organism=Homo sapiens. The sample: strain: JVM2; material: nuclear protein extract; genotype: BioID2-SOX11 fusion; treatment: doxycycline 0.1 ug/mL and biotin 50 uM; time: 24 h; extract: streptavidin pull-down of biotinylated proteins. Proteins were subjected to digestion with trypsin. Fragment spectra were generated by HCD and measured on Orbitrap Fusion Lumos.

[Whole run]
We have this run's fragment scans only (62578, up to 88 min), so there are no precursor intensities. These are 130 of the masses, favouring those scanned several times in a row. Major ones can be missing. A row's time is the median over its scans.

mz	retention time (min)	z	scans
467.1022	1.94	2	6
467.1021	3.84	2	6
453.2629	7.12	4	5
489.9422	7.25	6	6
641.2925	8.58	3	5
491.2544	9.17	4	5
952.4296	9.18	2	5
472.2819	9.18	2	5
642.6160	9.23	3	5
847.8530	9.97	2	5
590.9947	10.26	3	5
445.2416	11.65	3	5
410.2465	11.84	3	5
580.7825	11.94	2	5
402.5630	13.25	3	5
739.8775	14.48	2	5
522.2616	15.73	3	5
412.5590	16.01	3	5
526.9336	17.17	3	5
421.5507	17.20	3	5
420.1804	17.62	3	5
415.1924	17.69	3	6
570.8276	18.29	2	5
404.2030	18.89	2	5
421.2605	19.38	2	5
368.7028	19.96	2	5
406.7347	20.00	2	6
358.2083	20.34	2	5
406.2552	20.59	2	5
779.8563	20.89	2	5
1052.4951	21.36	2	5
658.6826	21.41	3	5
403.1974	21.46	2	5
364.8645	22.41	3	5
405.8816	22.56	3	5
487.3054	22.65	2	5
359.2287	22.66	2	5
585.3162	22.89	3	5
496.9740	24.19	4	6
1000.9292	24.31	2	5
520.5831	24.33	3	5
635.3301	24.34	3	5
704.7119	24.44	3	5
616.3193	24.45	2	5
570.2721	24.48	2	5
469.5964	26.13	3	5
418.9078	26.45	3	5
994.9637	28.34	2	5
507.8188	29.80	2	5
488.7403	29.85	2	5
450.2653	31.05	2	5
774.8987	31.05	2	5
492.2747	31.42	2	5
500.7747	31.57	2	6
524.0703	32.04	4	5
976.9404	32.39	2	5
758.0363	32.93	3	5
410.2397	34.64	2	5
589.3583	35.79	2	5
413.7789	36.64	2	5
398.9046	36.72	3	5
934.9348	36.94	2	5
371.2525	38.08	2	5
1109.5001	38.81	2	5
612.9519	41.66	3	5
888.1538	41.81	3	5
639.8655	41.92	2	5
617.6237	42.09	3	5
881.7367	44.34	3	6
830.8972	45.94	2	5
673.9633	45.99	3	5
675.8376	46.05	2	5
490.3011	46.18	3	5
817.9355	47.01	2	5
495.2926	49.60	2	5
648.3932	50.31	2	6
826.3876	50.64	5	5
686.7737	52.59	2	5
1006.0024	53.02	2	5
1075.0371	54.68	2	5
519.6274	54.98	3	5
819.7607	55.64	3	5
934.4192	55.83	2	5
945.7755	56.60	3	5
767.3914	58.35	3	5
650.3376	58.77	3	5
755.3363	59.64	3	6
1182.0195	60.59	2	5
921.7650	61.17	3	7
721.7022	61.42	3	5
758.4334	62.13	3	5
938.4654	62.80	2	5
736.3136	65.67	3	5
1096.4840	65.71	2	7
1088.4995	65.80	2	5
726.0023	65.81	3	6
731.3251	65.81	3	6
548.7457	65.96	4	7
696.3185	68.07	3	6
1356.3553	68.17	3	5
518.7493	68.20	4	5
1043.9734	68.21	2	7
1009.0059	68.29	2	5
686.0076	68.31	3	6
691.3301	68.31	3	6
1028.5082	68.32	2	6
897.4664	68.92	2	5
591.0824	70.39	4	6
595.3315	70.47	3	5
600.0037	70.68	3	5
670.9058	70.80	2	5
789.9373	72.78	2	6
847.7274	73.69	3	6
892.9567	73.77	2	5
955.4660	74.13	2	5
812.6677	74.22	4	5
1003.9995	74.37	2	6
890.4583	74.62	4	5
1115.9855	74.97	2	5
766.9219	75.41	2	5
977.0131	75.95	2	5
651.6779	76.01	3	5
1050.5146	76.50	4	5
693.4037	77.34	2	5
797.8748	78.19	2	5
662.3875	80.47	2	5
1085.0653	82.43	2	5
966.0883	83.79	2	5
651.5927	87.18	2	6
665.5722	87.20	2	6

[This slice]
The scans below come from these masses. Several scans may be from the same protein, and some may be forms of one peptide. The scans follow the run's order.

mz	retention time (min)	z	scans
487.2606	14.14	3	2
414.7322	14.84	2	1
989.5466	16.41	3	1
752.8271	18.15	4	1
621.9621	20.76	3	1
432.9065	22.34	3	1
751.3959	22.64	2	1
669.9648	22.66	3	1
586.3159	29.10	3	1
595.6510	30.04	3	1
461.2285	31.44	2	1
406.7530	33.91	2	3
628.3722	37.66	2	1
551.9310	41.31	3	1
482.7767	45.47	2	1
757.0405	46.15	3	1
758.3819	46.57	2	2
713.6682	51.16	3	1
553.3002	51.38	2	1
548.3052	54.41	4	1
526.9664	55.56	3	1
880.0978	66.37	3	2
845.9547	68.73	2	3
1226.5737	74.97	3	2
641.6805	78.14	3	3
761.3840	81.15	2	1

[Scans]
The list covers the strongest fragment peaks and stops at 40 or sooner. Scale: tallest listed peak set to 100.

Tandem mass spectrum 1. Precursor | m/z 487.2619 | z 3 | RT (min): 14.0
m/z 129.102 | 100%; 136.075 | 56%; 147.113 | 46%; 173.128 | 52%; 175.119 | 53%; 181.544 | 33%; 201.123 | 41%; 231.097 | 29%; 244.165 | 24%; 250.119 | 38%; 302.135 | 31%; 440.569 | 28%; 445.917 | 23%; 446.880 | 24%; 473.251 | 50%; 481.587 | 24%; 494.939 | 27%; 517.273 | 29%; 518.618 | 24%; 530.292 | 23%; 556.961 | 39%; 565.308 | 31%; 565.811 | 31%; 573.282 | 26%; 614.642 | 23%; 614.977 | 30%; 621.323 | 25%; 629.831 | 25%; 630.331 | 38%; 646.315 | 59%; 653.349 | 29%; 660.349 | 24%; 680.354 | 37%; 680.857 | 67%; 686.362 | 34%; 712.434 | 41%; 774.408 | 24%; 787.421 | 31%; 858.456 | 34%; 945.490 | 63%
Candidate: VTEALSANFNHKK selected as M+1 - confident, 99%
From: Lysine-specific demethylase 5A (KDM5A, P29375)
Ions assigned: y1-H2O at 129.102, y12++ isotope at 680.857, y8 at 945.490, a2 at 173.128, y8++ at 473.251, y1 at 147.113, b2 at 201.123, y11++ isotope at 630.331, y12++ at 680.354, y7 at 858.456, int TEA at 302.135, y10++ at 565.308, y10++ isotope at 565.811, y6 at 787.421, y11-NH3++ at 621.323, y11++ at 629.831

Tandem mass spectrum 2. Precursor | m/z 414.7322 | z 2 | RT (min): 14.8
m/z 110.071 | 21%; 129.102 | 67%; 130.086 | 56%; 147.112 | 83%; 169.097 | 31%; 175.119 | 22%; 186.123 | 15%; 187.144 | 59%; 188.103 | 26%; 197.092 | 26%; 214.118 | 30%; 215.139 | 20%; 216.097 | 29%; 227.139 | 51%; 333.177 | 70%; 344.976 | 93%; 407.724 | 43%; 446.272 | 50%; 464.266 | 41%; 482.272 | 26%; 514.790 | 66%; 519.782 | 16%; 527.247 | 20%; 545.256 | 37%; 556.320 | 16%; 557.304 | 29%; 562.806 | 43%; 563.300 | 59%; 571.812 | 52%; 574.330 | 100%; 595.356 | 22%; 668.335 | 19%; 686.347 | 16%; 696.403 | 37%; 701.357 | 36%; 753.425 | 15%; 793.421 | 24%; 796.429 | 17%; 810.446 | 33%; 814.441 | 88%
Candidate: SALAGPGQK - likely, 80%
From: Glucokinase regulatory protein (GCKR, Q14397), if the peptide is right
Ions assigned: y1 at 147.112, y1-H2O at 129.102, y1-NH3 at 130.086, y6 at 557.304
Probable co-eluting peptide: VNTLIRPDGEK, 3+, precursor 414.57. Ions: b2 at 214.118, y3 at 333.177, y5 at 545.256, y6 at 701.357, y7 at 814.441

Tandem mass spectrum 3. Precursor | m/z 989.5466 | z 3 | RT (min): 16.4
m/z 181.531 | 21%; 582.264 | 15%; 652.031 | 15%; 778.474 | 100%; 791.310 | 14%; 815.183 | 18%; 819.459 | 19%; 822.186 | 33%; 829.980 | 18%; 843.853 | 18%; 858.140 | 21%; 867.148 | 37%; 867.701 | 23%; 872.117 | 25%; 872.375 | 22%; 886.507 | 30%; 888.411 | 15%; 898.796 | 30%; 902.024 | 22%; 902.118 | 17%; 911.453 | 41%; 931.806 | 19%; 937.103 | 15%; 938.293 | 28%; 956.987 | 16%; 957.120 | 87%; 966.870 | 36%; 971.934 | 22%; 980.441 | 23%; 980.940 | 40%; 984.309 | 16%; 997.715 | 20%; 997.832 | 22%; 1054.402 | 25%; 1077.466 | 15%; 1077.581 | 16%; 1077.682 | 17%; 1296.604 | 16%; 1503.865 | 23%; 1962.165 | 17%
Candidate: not identified

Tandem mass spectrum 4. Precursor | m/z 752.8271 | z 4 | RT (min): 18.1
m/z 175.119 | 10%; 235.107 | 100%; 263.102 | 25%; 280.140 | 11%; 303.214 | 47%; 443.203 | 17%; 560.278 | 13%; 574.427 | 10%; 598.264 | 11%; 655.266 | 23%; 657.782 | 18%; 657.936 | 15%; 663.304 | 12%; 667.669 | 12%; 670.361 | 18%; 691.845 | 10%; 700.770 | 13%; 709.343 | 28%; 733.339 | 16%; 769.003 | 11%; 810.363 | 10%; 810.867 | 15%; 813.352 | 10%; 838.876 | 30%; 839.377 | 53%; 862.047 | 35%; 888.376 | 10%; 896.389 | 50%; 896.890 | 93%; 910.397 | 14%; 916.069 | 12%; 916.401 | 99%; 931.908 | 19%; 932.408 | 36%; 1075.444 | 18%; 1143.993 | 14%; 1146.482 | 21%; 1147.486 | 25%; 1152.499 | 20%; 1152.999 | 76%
Candidate: DFYAAHPSADAAN[Deamidated]GSNEDRGEVADEDKR - probable, 85%
From: Polycomb complex protein BMI-1 (BMI1, P35226)
Ions assigned: a2 at 235.107, y16++ isotope at 896.890, y15++ isotope at 839.377, y16++ at 896.389, y2 at 303.214, y17++ isotope at 932.408, y15++ at 838.876, b2 at 263.102, b11 isotope at 1147.486, b11 at 1146.482, y22++ at 1152.499, y17++ at 931.908, b10 at 1075.444, int YAAH at 443.203, y6 at 733.339, y14++ isotope at 810.867, y22-NH3++ at 1143.993, y26+++ at 916.069, int AAH at 280.140, y1 at 175.119, y14++ at 810.363

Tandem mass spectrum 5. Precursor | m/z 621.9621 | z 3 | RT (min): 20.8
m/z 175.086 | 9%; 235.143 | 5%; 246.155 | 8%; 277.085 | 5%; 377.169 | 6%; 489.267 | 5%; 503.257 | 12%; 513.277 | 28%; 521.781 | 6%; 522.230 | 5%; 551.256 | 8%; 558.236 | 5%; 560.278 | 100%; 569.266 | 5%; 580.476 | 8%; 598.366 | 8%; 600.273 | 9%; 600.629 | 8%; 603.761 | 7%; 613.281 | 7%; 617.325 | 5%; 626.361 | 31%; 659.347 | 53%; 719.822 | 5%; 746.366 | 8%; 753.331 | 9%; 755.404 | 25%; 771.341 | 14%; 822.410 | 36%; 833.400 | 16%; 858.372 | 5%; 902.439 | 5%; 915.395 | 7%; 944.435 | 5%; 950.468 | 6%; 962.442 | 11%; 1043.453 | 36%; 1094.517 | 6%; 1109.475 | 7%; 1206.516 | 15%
Candidate: RGDALIEM[Oxidation]ESEQDVQK - confident, 99%
From: G-rich sequence factor 1 (GRSF1, Q12849)
Ions assigned: b6 at 626.361, b5 at 513.277, b7 at 755.404, y7 at 833.400, int LIEM[Oxidation] at 503.257, y8 at 962.442, y6 at 746.366, a6 at 598.366, parent-CH4SO+++ at 600.629, y9 at 1109.475, y5 at 617.325, y4 at 489.267, y8-H2O at 944.435, b8 at 902.439

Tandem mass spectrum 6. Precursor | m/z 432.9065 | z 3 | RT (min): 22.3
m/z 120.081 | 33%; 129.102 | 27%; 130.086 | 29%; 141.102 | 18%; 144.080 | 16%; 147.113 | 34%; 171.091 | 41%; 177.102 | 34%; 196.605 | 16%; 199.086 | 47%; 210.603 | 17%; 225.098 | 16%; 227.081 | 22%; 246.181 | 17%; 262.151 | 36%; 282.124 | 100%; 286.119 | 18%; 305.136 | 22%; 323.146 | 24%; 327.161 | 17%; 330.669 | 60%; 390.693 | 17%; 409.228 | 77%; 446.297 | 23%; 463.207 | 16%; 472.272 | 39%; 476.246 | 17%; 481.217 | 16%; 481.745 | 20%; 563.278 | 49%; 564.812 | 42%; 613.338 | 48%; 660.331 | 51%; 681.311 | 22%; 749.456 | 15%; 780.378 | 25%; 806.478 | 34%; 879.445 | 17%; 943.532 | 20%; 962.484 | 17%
Candidate: APGQHGGFVVTVK - confident, 99%
From: SWI/SNF-related matrix-associated actin-dependent regulator of chromatin subfamily E member 1-related (HMG20B, Q9P0W2)
Ions assigned: y12+++ at 409.228, y12++ at 613.338, y11++ at 564.812, y9++ at 472.272, y1 at 147.113, y8 at 806.478, imm F at 120.081, y1-NH3 at 130.086, y1-H2O at 129.102, int GQH at 323.146, y4 at 446.297, y9 at 943.532, a2 at 141.102, y2 at 246.181, y7 at 749.456

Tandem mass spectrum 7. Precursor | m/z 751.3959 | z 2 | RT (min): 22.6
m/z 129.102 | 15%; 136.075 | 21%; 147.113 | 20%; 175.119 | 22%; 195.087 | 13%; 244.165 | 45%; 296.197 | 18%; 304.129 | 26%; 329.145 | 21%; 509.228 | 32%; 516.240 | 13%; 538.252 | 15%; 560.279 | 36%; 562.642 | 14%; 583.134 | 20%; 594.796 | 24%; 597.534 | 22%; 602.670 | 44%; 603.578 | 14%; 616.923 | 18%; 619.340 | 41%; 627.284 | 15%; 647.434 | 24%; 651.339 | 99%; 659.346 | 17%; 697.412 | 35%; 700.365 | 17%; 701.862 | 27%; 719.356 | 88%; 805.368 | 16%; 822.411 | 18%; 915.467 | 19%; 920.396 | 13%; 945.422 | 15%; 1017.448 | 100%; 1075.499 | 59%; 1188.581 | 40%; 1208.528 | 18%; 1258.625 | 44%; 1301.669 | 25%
Candidate: VTILC[Carbamidomethyl]DKFSGHPK - confident, 99%
From: Polyadenylate-binding protein 2 (PABPN1, Q86U42) (or a close relative)
Ions assigned: y11++ at 651.339, y9 at 1075.499, y2 at 244.165, b11 at 1258.625, y10 at 1188.581, y12++ at 701.862, y11 at 1301.669, y10++ at 594.796, y1 at 147.113, y8 at 915.467, b3-H2O at 296.197, y9++ at 538.252, y1-H2O at 129.102

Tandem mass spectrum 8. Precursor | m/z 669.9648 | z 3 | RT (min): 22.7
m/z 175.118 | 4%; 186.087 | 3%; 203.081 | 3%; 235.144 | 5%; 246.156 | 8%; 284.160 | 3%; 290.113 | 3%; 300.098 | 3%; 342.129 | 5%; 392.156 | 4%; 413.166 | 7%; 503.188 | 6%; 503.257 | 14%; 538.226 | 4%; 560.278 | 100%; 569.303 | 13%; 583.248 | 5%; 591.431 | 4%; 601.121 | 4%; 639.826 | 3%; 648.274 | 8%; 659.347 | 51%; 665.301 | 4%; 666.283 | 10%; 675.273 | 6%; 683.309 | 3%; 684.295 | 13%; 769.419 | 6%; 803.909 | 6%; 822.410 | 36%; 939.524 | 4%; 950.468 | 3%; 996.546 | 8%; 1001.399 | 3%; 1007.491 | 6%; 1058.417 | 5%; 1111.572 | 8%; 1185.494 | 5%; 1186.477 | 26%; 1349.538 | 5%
Candidate: none found
Several fragments fit a peptide of similar m/z: GAVDGGLSIPHSTK, 2+, precursor 669.85. Ions: y5 at 569.303, y7 at 769.419, y9 at 939.524, y10 at 996.546, y11 at 1111.572

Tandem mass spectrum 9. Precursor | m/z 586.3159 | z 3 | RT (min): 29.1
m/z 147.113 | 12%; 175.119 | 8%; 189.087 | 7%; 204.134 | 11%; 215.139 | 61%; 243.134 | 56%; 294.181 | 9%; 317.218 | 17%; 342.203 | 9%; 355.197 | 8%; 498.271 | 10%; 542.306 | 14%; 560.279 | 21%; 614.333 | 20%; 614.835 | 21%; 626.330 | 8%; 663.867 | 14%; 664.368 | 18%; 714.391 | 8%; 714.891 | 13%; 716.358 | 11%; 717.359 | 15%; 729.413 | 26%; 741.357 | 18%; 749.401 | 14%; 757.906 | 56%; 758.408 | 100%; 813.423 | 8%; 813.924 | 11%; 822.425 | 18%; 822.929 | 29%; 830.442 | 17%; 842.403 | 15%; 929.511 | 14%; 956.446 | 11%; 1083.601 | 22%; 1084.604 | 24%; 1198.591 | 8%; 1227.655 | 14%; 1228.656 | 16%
Candidate: LESTVGSPEKPLSDLGK - confident, 99%
From: Histone acetyltransferase KAT8 (KAT8, Q9H7Z6)
Ions assigned: y15++ isotope at 758.408, a2 at 215.139, y15++ at 757.906, b2 at 243.134, y16++ isotope at 822.929, y7 at 729.413, y10 isotope at 1084.604, y10 at 1083.601, y12++ isotope at 614.835, y12++ at 614.333, y16++ at 822.425, y13++ isotope at 664.368, y3 at 317.218, y12 isotope at 1228.656, y10++ at 542.306, y12 at 1227.655, y13++ at 663.867, y14++ isotope at 714.891, y1 at 147.113, y2 at 204.134, y16-H2O++ isotope at 813.924, int PEK at 355.197, y16-H2O++ at 813.423, y14++ at 714.391, int ST at 189.087

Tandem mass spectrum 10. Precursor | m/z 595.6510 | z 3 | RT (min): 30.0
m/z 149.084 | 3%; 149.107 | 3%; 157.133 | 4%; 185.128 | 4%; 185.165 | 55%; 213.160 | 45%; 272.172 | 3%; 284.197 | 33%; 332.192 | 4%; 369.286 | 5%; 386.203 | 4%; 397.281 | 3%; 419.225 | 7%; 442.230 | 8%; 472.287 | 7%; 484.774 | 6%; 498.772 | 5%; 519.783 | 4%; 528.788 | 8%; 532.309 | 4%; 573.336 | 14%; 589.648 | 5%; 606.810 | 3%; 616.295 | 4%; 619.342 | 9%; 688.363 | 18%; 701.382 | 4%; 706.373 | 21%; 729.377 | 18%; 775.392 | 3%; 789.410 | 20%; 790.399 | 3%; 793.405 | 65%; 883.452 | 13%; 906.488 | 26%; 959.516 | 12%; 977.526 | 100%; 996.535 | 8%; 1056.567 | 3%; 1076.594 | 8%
Candidate: K[Carboxymethyl]GEKDIPGLTDTTVPR - possible, 45%; else KGEK[Carboxymethyl]DIPGLTDTTVPR - unlikely, 25%
Positional isomers that this scan does not fully resolve.
From: Small ribosomal subunit protein eS6 (RPS6, P62753), if the peptide is right
Ions assigned under the best match: y7 at 789.410, b6 at 729.377, y6 at 688.363, y5 at 573.336, b8 at 883.452, y9 at 959.516, b8++ at 442.230, b9 at 996.535, y10++ at 528.788, y4 at 472.287, b9++ at 498.772, parent-H2O+++ at 589.648, y7-H2O++ at 386.203, a6 at 701.382, y10-H2O++ at 519.783, b5 at 616.295, y2 at 272.172, y10 at 1056.567, b11++ at 606.810

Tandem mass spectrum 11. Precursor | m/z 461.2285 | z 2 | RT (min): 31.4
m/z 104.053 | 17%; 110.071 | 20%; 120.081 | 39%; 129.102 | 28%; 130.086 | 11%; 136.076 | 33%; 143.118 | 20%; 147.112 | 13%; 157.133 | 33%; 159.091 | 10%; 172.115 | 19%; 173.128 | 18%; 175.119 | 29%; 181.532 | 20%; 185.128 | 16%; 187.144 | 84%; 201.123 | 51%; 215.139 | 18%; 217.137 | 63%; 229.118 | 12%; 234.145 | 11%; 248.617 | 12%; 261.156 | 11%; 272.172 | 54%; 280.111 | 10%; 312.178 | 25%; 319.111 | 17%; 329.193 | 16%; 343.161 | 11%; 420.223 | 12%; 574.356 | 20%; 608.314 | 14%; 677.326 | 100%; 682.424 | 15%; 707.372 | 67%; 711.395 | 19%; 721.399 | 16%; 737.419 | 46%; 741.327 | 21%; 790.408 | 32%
Candidate: MLGAEWSK - confident, 99%
From: SWI/SNF-related matrix-associated actin-dependent regulator of chromatin subfamily E member 1-related (HMG20B, Q9P0W2)
Ions assigned: y6 at 677.326, a2 at 217.137, y7 at 790.408, y1-H2O at 129.102, imm M at 104.053, y1 at 147.112, y3 at 420.223, y2 at 234.145, y1-NH3 at 130.086, imm W at 159.091

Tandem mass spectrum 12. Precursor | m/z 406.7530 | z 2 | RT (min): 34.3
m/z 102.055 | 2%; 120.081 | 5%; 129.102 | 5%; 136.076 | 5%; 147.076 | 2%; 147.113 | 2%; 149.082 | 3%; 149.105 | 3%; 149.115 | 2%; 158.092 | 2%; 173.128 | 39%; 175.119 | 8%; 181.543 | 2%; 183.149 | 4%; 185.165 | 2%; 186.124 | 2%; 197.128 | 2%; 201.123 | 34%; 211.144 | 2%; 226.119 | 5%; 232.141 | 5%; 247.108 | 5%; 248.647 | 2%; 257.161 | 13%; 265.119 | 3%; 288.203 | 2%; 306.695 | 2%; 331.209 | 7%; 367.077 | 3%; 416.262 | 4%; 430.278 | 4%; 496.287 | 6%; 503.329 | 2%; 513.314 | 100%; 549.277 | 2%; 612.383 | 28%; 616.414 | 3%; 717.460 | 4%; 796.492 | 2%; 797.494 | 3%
Candidate: SLVPQLR - confident, 99%
From: SWI/SNF-related matrix-associated actin-dependent regulator of chromatin subfamily A member 2 (SMARCA2, P51531)
Ions assigned: y4 at 513.314, a2 at 173.128, b2 at 201.123, y5 at 612.383, y4++ at 257.161, y1 at 175.119, y4-NH3 at 496.287, int PQ at 226.119, y3 at 416.262, y5++ at 306.695, int VP at 197.128, y4-NH3++ at 248.647, y2 at 288.203, y1-NH3 at 158.092

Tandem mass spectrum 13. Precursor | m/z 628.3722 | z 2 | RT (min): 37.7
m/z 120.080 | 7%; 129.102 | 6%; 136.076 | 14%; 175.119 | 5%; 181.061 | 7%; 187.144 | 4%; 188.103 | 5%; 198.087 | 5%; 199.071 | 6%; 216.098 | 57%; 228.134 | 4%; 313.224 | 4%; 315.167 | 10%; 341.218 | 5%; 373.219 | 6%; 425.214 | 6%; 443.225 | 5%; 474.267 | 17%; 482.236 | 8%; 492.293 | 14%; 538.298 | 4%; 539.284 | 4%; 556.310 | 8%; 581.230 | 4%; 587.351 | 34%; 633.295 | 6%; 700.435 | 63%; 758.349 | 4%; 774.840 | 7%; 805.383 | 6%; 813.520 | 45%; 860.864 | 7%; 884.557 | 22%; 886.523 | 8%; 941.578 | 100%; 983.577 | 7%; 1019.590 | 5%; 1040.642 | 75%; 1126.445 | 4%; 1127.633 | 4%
Candidate: SQVGAIIITPTR - confident, 99%
From: ATP-dependent RNA helicase DDX55 (DDX55, Q8NHQ9)
Ions assigned: y9 at 941.578, y10 at 1040.642, y6 at 700.435, b2 at 216.098, y7 at 813.520, y5 at 587.351, y8 at 884.557, y4 at 474.267, b3 at 315.167, b6 at 556.310, y3 at 373.219, b5-H2O at 425.214, b2-NH3 at 199.071, b2-H2O at 198.087, a2 at 188.103, y1 at 175.119, int VGAI at 341.218, b5 at 443.225, int QV at 228.134, b6-NH3 at 539.284, b6-H2O at 538.298

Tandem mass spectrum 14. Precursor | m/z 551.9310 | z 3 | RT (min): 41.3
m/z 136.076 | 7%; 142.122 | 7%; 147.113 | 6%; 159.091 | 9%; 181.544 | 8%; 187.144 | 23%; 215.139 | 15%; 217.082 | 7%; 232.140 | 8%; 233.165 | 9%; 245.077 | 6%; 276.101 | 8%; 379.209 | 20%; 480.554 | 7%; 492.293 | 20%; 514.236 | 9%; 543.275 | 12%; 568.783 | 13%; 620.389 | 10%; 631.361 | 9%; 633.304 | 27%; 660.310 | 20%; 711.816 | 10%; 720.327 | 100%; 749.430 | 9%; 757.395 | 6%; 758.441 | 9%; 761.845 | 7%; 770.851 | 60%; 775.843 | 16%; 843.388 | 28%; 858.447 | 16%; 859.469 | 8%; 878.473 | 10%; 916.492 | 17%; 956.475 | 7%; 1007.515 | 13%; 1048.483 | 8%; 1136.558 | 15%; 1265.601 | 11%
Candidate: LTC[Propionamide]EEEEEKIFGR - probable, 90%
From: SWI/SNF-related matrix-associated actin-dependent regulator of chromatin subfamily A member 2 (SMARCA2, P51531)
Ions assigned: y11++ at 720.327, y12++ at 770.851, y10++ at 633.304, a2 at 187.144, y3 at 379.209, y4 at 492.293, b2 at 215.139, y9 at 1136.558, y9++ at 568.783, y8 at 1007.515, y10 at 1265.601, y7 at 878.473, y5 at 620.389, y6 at 749.430, y12+++ at 514.236, int TC[Propionamide] at 276.101, y2 at 232.140, y12-H2O++ at 761.845, y11+++ at 480.554

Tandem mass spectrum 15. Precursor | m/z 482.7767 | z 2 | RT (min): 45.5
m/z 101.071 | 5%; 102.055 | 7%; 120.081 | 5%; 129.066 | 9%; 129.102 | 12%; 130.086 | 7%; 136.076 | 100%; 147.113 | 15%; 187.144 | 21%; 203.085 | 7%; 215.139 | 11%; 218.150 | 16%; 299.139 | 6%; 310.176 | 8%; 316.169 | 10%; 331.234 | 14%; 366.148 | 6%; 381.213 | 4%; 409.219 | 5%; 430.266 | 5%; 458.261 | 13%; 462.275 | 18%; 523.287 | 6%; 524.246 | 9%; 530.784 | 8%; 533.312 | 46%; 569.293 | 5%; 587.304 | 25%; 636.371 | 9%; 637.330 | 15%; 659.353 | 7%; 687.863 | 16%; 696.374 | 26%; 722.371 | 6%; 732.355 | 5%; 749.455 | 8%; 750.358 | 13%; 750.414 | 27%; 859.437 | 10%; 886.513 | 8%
Candidate: TLLLDAYR - probable, 90%
From: Calcineurin-binding protein cabin-1 (CABIN1, Q9Y6J0)
Ions assigned: imm Y at 136.076, y6 at 750.414, a2 at 187.144, y5 at 637.330, b2 at 215.139, y4 at 524.246, y3 at 409.219
Probable co-eluting peptide: KSEIEYYAMLAK, 3+, precursor 482.58. Ions: y1 at 147.113, y2 at 218.150, y3 at 331.234, b4 at 458.261, y4 at 462.275, y5 at 533.312, b5 at 587.304, y6 at 696.374, y7 at 859.437

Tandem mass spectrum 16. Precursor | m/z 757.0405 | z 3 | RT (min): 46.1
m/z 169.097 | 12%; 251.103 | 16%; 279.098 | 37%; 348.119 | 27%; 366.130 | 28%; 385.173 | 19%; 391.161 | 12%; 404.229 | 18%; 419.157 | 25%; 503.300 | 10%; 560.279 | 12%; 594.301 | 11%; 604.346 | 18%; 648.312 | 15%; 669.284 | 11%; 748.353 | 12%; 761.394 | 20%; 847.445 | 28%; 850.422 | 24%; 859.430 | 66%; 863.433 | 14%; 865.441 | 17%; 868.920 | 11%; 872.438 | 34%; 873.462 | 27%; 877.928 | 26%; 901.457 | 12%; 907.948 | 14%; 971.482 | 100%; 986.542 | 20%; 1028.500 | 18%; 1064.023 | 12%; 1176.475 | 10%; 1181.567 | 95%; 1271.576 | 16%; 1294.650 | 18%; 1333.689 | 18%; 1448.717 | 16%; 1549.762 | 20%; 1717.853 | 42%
Candidate: AAANPDLQGHLPSFQQSAFNR - probable, 90%
From: Lysine-specific demethylase 5A (KDM5A, P29375)
Ions assigned: y17++ at 971.482, y10 at 1181.567, y7 at 850.422, y11 at 1294.650, y18++ at 1028.500, y15++ at 865.441, int PDLQGH at 648.312, y19++ at 1064.023, y5 at 594.301

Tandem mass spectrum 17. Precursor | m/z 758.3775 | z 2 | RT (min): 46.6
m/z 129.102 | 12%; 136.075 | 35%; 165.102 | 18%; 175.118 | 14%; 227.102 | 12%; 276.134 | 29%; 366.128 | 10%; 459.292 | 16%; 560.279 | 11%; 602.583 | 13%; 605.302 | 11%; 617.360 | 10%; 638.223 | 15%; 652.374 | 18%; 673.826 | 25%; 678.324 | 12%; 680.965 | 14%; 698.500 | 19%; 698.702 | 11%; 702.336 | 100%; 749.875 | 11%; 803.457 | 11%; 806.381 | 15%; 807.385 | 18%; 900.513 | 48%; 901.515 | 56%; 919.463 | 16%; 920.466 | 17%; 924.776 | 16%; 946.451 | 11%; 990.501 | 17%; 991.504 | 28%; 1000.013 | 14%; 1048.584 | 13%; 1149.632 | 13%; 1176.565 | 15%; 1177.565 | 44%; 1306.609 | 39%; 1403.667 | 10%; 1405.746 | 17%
Candidate: LPEGEALQC[Carbamidomethyl]LTER - probable, 90%
From: Lysine-specific demethylase 5A (KDM5A, P29375) (or a close relative)
Ions assigned: y7 isotope at 920.466, y8 at 990.501, y7 at 919.463, y6 at 806.381, y10 at 1176.565, y1 at 175.118, y5 at 678.324, y9++ at 560.279
Probable co-eluting peptide: FQYC[Carbamidomethyl]VAVGAQTFPSVSAPSKK, 3+, precursor 758.05. Ions: b2 at 276.134, y4 at 459.292, y6 at 617.360, y8 at 803.457, y9 at 900.513

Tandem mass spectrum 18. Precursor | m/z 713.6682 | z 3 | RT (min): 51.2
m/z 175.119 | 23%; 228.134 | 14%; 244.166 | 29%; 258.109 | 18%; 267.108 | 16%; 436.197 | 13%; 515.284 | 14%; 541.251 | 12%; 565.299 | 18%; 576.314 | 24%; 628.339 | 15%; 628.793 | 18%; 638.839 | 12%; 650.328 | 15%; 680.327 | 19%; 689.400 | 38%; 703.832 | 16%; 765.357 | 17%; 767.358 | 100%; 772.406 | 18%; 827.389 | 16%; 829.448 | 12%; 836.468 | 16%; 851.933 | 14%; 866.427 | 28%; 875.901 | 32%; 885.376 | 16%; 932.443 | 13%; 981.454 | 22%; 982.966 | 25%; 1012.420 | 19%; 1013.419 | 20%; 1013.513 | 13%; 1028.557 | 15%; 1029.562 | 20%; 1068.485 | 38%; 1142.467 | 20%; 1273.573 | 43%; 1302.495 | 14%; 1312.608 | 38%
Candidate: SSTISVHDPFSDVSDSSFPK - confident, 99%
From: AT-rich interactive domain-containing protein 1B (ARID1B, Q8NFD5)
Ions assigned: y7 at 767.358, b12 at 1273.573, y10 at 1068.485, y12 at 1312.608, y16++ at 875.901, y2 at 244.166, y8 at 866.427, y18++ at 982.966, y9 at 981.454, y6 at 680.327, y5 at 565.299, b3-H2O at 258.109, b8 at 827.389, y17++ at 932.443

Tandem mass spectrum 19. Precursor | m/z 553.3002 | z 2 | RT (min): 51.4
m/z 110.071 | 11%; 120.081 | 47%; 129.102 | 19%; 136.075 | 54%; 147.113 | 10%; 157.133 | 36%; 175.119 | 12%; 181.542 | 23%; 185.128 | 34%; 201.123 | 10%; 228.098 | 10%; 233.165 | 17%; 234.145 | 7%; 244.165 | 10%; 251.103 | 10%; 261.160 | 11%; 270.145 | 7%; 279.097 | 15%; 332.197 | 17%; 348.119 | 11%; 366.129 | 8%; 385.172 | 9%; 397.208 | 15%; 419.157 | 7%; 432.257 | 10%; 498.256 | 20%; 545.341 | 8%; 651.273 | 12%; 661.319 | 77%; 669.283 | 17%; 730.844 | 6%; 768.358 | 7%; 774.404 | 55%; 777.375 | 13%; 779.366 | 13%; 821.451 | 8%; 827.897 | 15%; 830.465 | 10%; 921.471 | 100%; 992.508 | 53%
Candidate: LAFLYTYSK - confident, 99%
From: Calcineurin-binding protein cabin-1 (CABIN1, Q9Y6J0)
Ions assigned: y7 at 921.471, y5 at 661.319, y6 at 774.404, imm Y at 136.075, y8 at 992.508, imm F at 120.081, a2 at 157.133, b2 at 185.128, y4 at 498.256, y1-H2O at 129.102, int FL-CO at 233.165, b3 at 332.197, y3 at 397.208, int FL at 261.160, int YS at 251.103, y1 at 147.113, y2 at 234.145

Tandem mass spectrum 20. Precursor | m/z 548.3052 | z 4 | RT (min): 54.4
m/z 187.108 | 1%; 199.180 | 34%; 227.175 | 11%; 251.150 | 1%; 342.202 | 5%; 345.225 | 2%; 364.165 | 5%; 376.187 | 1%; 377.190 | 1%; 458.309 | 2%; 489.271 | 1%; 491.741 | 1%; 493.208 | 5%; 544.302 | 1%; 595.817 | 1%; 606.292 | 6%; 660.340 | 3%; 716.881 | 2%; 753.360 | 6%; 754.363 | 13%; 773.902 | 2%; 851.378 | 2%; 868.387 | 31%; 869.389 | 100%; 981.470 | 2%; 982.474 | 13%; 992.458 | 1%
Candidate: HLQLAIRNDEELNK[Carboxymethyl]LLGR - possible, 40%
From: Histone H2A type 1-C (H2AC6, Q93077) (or a close relative), if the peptide is right
Ions assigned: b11++ at 660.340, y4 at 458.309, b12++ at 716.881, y3 at 345.225, b13++ at 773.902, b10++ at 595.817, b2 at 251.150

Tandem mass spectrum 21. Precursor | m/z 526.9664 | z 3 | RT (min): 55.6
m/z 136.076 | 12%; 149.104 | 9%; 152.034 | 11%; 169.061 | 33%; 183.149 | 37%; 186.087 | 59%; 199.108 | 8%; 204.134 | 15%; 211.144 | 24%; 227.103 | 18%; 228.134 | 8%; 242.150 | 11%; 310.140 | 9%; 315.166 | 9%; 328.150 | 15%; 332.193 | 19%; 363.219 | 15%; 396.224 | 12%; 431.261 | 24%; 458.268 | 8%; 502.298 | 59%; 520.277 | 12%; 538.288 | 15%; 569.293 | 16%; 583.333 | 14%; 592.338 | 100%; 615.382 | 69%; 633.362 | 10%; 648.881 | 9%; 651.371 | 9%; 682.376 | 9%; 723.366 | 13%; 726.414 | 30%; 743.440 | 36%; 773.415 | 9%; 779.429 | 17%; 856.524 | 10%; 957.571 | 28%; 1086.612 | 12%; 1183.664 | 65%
Candidate: GQPLPETLQLAVQGK - confident, 99%
From: SWI/SNF-related matrix-associated actin-dependent regulator of chromatin subfamily A member 2 (SMARCA2, P51531)
Ions assigned: y11++ at 592.338, y6 at 615.382, y11 at 1183.664, b2 at 186.087, y5 at 502.298, int PL-CO at 183.149, y7 at 743.440, b2-NH3 at 169.061, y7-NH3 at 726.414, y9 at 957.571, y4 at 431.261, int PL at 211.144, y3 at 332.193, int PE at 227.103, int PETLQ at 569.293, int PET at 328.150, y2 at 204.134, int PLPET at 538.288, y11-H2O++ at 583.333, b7 at 723.366, b4 at 396.224, y10 at 1086.612, int LQ at 242.150, y8 at 856.524, int PLPETL at 651.371, y3-NH3 at 315.166, int PET-H2O at 310.140, int PETLQL at 682.376, y12++ at 648.881, int VQ at 228.134, int PE-CO at 199.108

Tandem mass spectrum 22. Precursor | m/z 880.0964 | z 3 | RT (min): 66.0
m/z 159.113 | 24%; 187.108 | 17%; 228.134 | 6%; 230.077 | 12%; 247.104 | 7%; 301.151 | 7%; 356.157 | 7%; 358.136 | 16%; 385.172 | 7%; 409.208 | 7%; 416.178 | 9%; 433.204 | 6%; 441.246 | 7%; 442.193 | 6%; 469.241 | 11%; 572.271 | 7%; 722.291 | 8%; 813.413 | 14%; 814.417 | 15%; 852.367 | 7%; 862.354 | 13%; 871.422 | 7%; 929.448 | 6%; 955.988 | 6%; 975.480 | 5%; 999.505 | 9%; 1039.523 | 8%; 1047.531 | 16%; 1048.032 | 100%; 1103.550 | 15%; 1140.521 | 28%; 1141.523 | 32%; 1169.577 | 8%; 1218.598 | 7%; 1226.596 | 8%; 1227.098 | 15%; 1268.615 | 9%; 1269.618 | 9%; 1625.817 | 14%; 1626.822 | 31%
Candidate: SVNDQPSGN[Deamidated]LPFLKPDDIQYFDK - probable, 90%
From: Splicing factor 3B subunit 1 (SF3B1, O75533)
Ions assigned: y18++ at 1048.032, y9 isotope at 1141.523, y9 at 1140.521, a2 at 159.113, b2 at 187.108, int NDQ at 358.136, y21++ isotope at 1227.098, y19-NH3++ at 1103.550, y13 at 1625.817, y6 at 813.413, int ND at 230.077, b4 at 416.178, y17++ at 999.505, y10 at 1268.615, y10 isotope at 1269.618, y21++ at 1226.596, y3 at 409.208, b3 at 301.151, y4 at 572.271, y16++ at 955.988

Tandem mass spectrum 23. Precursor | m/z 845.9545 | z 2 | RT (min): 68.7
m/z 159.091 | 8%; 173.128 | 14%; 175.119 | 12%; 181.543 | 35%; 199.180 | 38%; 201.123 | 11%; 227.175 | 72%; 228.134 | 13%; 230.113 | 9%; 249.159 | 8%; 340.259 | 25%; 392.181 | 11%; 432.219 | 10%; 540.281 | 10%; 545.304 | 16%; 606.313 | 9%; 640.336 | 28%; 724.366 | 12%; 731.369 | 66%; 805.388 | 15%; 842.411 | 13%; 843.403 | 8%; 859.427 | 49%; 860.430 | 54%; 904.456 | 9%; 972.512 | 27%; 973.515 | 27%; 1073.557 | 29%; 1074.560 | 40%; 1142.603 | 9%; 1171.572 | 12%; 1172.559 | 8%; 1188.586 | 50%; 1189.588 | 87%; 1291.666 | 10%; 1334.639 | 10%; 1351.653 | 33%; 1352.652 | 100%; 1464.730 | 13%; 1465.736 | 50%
Candidate: LLLYDTLQGELQER - confident, 99%
From: Breast cancer metastasis-suppressor 1 (BRMS1, Q9HCU9)
Ions assigned: b2 at 227.175, y6 at 731.369, y10 at 1188.586, y7 at 859.427, a2 at 199.180, y11 at 1351.653, y9 at 1073.557, y8 isotope at 973.515, y8 at 972.512, b3 at 340.259, y4 at 545.304, y12 at 1464.730, y1 at 175.119, int LYD at 392.181, y3 at 432.219

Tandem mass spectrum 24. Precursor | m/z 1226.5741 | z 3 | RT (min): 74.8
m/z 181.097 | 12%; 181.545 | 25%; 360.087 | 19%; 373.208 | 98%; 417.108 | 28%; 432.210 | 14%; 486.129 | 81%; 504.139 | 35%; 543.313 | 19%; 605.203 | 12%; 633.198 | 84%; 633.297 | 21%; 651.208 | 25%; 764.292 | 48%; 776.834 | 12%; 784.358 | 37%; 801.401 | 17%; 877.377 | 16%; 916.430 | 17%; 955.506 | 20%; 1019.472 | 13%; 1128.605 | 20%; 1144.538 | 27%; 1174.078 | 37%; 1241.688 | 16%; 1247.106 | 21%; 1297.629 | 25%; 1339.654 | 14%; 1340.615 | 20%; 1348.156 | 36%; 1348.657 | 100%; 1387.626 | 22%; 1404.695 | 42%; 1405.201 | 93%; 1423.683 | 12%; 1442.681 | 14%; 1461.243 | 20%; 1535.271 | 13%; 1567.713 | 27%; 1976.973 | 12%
Candidate: unidentified

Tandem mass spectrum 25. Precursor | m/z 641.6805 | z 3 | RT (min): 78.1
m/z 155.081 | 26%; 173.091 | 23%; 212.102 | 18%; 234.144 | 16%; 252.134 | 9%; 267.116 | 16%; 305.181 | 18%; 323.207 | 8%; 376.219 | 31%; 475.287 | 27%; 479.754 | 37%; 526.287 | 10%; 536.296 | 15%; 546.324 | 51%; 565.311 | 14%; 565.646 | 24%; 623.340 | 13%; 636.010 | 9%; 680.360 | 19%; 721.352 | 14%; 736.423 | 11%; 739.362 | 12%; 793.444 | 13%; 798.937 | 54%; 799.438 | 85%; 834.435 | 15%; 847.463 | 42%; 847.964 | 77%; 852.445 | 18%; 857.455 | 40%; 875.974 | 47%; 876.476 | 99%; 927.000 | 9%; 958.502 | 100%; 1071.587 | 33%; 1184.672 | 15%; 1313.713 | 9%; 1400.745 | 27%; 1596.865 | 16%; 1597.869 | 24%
Candidate: unidentified

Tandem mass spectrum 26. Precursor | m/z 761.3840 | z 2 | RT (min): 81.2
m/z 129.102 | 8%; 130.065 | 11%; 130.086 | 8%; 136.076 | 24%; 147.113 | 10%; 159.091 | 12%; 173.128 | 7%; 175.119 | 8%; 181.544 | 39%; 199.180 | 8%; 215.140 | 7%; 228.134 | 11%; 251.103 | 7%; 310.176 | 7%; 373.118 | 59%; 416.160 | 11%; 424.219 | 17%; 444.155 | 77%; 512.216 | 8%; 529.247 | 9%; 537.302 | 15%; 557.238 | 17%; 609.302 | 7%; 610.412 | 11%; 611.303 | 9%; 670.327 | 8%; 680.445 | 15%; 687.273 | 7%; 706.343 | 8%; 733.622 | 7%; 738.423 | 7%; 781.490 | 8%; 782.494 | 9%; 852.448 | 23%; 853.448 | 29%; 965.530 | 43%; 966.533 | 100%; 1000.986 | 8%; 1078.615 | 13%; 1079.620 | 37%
Candidate: [Gln->pyro-Glu]-QM[Oxidation]NAIIDTVINYK - confident, 99%
From: SWI/SNF-related matrix-associated actin-dependent regulator of chromatin subfamily A member 2 (SMARCA2, P51531)
Ions assigned: b4 at 444.155, b3 at 373.118, y8 at 965.530, imm Y at 136.076, y7 at 852.448, y3 at 424.219, b5 at 557.238, y4 at 537.302, y9 at 1078.615, a4 at 416.160, int IN at 228.134, y1 at 147.113, a5 at 529.247, y1-H2O at 129.102, b6 at 670.327, y1-NH3 at 130.086, y2 at 310.176

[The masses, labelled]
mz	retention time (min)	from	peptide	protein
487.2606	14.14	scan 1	VTEALSANFNHKK selected as M+1	KDM5A
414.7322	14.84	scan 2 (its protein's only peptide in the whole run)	SALAGPGQK (uncertain)	GCKR, if the peptide is right (rests on one peptide)
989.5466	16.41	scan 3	unknown	-
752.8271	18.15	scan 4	DFYAAHPSADAAN[Deamidated]GSNEDRGEVADEDKR	BMI1
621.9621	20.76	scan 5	RGDALIEM[Oxidation]ESEQDVQK	GRSF1
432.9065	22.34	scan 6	APGQHGGFVVTVK	HMG20B
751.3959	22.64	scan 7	VTILC[Carbamidomethyl]DKFSGHPK	PABPN1 (or a close relative)
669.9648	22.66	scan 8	unknown	-
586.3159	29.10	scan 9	LESTVGSPEKPLSDLGK	KAT8
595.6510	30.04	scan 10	K[Carboxymethyl]GEKDIPGLTDTTVPR (only a guess)	RPS6, if the peptide is right
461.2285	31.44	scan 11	MLGAEWSK	HMG20B
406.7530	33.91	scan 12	SLVPQLR	SMARCA2
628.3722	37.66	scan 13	SQVGAIIITPTR	DDX55
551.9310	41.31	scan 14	LTC[Propionamide]EEEEEKIFGR	SMARCA2
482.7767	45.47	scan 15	TLLLDAYR	CABIN1
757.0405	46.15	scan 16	AAANPDLQGHLPSFQQSAFNR	KDM5A
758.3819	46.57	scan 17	LPEGEALQC[Carbamidomethyl]LTER	KDM5A (or a close relative)
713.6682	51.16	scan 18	SSTISVHDPFSDVSDSSFPK	ARID1B
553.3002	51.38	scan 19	LAFLYTYSK	CABIN1
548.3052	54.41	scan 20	HLQLAIRNDEELNK[Carboxymethyl]LLGR (only a guess)	H2AC6 (or a close relative), if the peptide is right
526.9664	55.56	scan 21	GQPLPETLQLAVQGK	SMARCA2
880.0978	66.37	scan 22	SVNDQPSGN[Deamidated]LPFLKPDDIQYFDK	SF3B1
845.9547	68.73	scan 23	LLLYDTLQGELQER	BRMS1
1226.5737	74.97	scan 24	unknown	-
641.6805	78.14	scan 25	unknown	-
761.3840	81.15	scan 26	[Gln->pyro-Glu]-QM[Oxidation]NAIIDTVINYK	SMARCA2

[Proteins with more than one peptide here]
- Scans 1, 16 and 17: 3 peptides of Lysine-specific demethylase 5A (KDM5A, P29375). These scans cover residues 746-758, 1240-1252 and 1303-1323 of its 1690 residues. 1 of the peptides could also come from a close relative.
- Scans 6 and 11: 2 peptides of SWI/SNF-related matrix-associated actin-dependent regulator of chromatin subfamily E member 1-related (HMG20B, Q9P0W2). These scans cover residues 19-31 and 103-110 of its 317 residues.
- Scans 12, 14, 21 and 26: 4 peptides of SWI/SNF-related matrix-associated actin-dependent regulator of chromatin subfamily A member 2 (SMARCA2, P51531). These scans cover residues 195-209, 813-819, 1294-1306 and 1386-1398 of its 1590 residues.
- Scans 15 and 19: 2 peptides of Calcineurin-binding protein cabin-1 (CABIN1, Q9Y6J0). These scans cover residues 1533-1541 and 1858-1865 of its 2220 residues.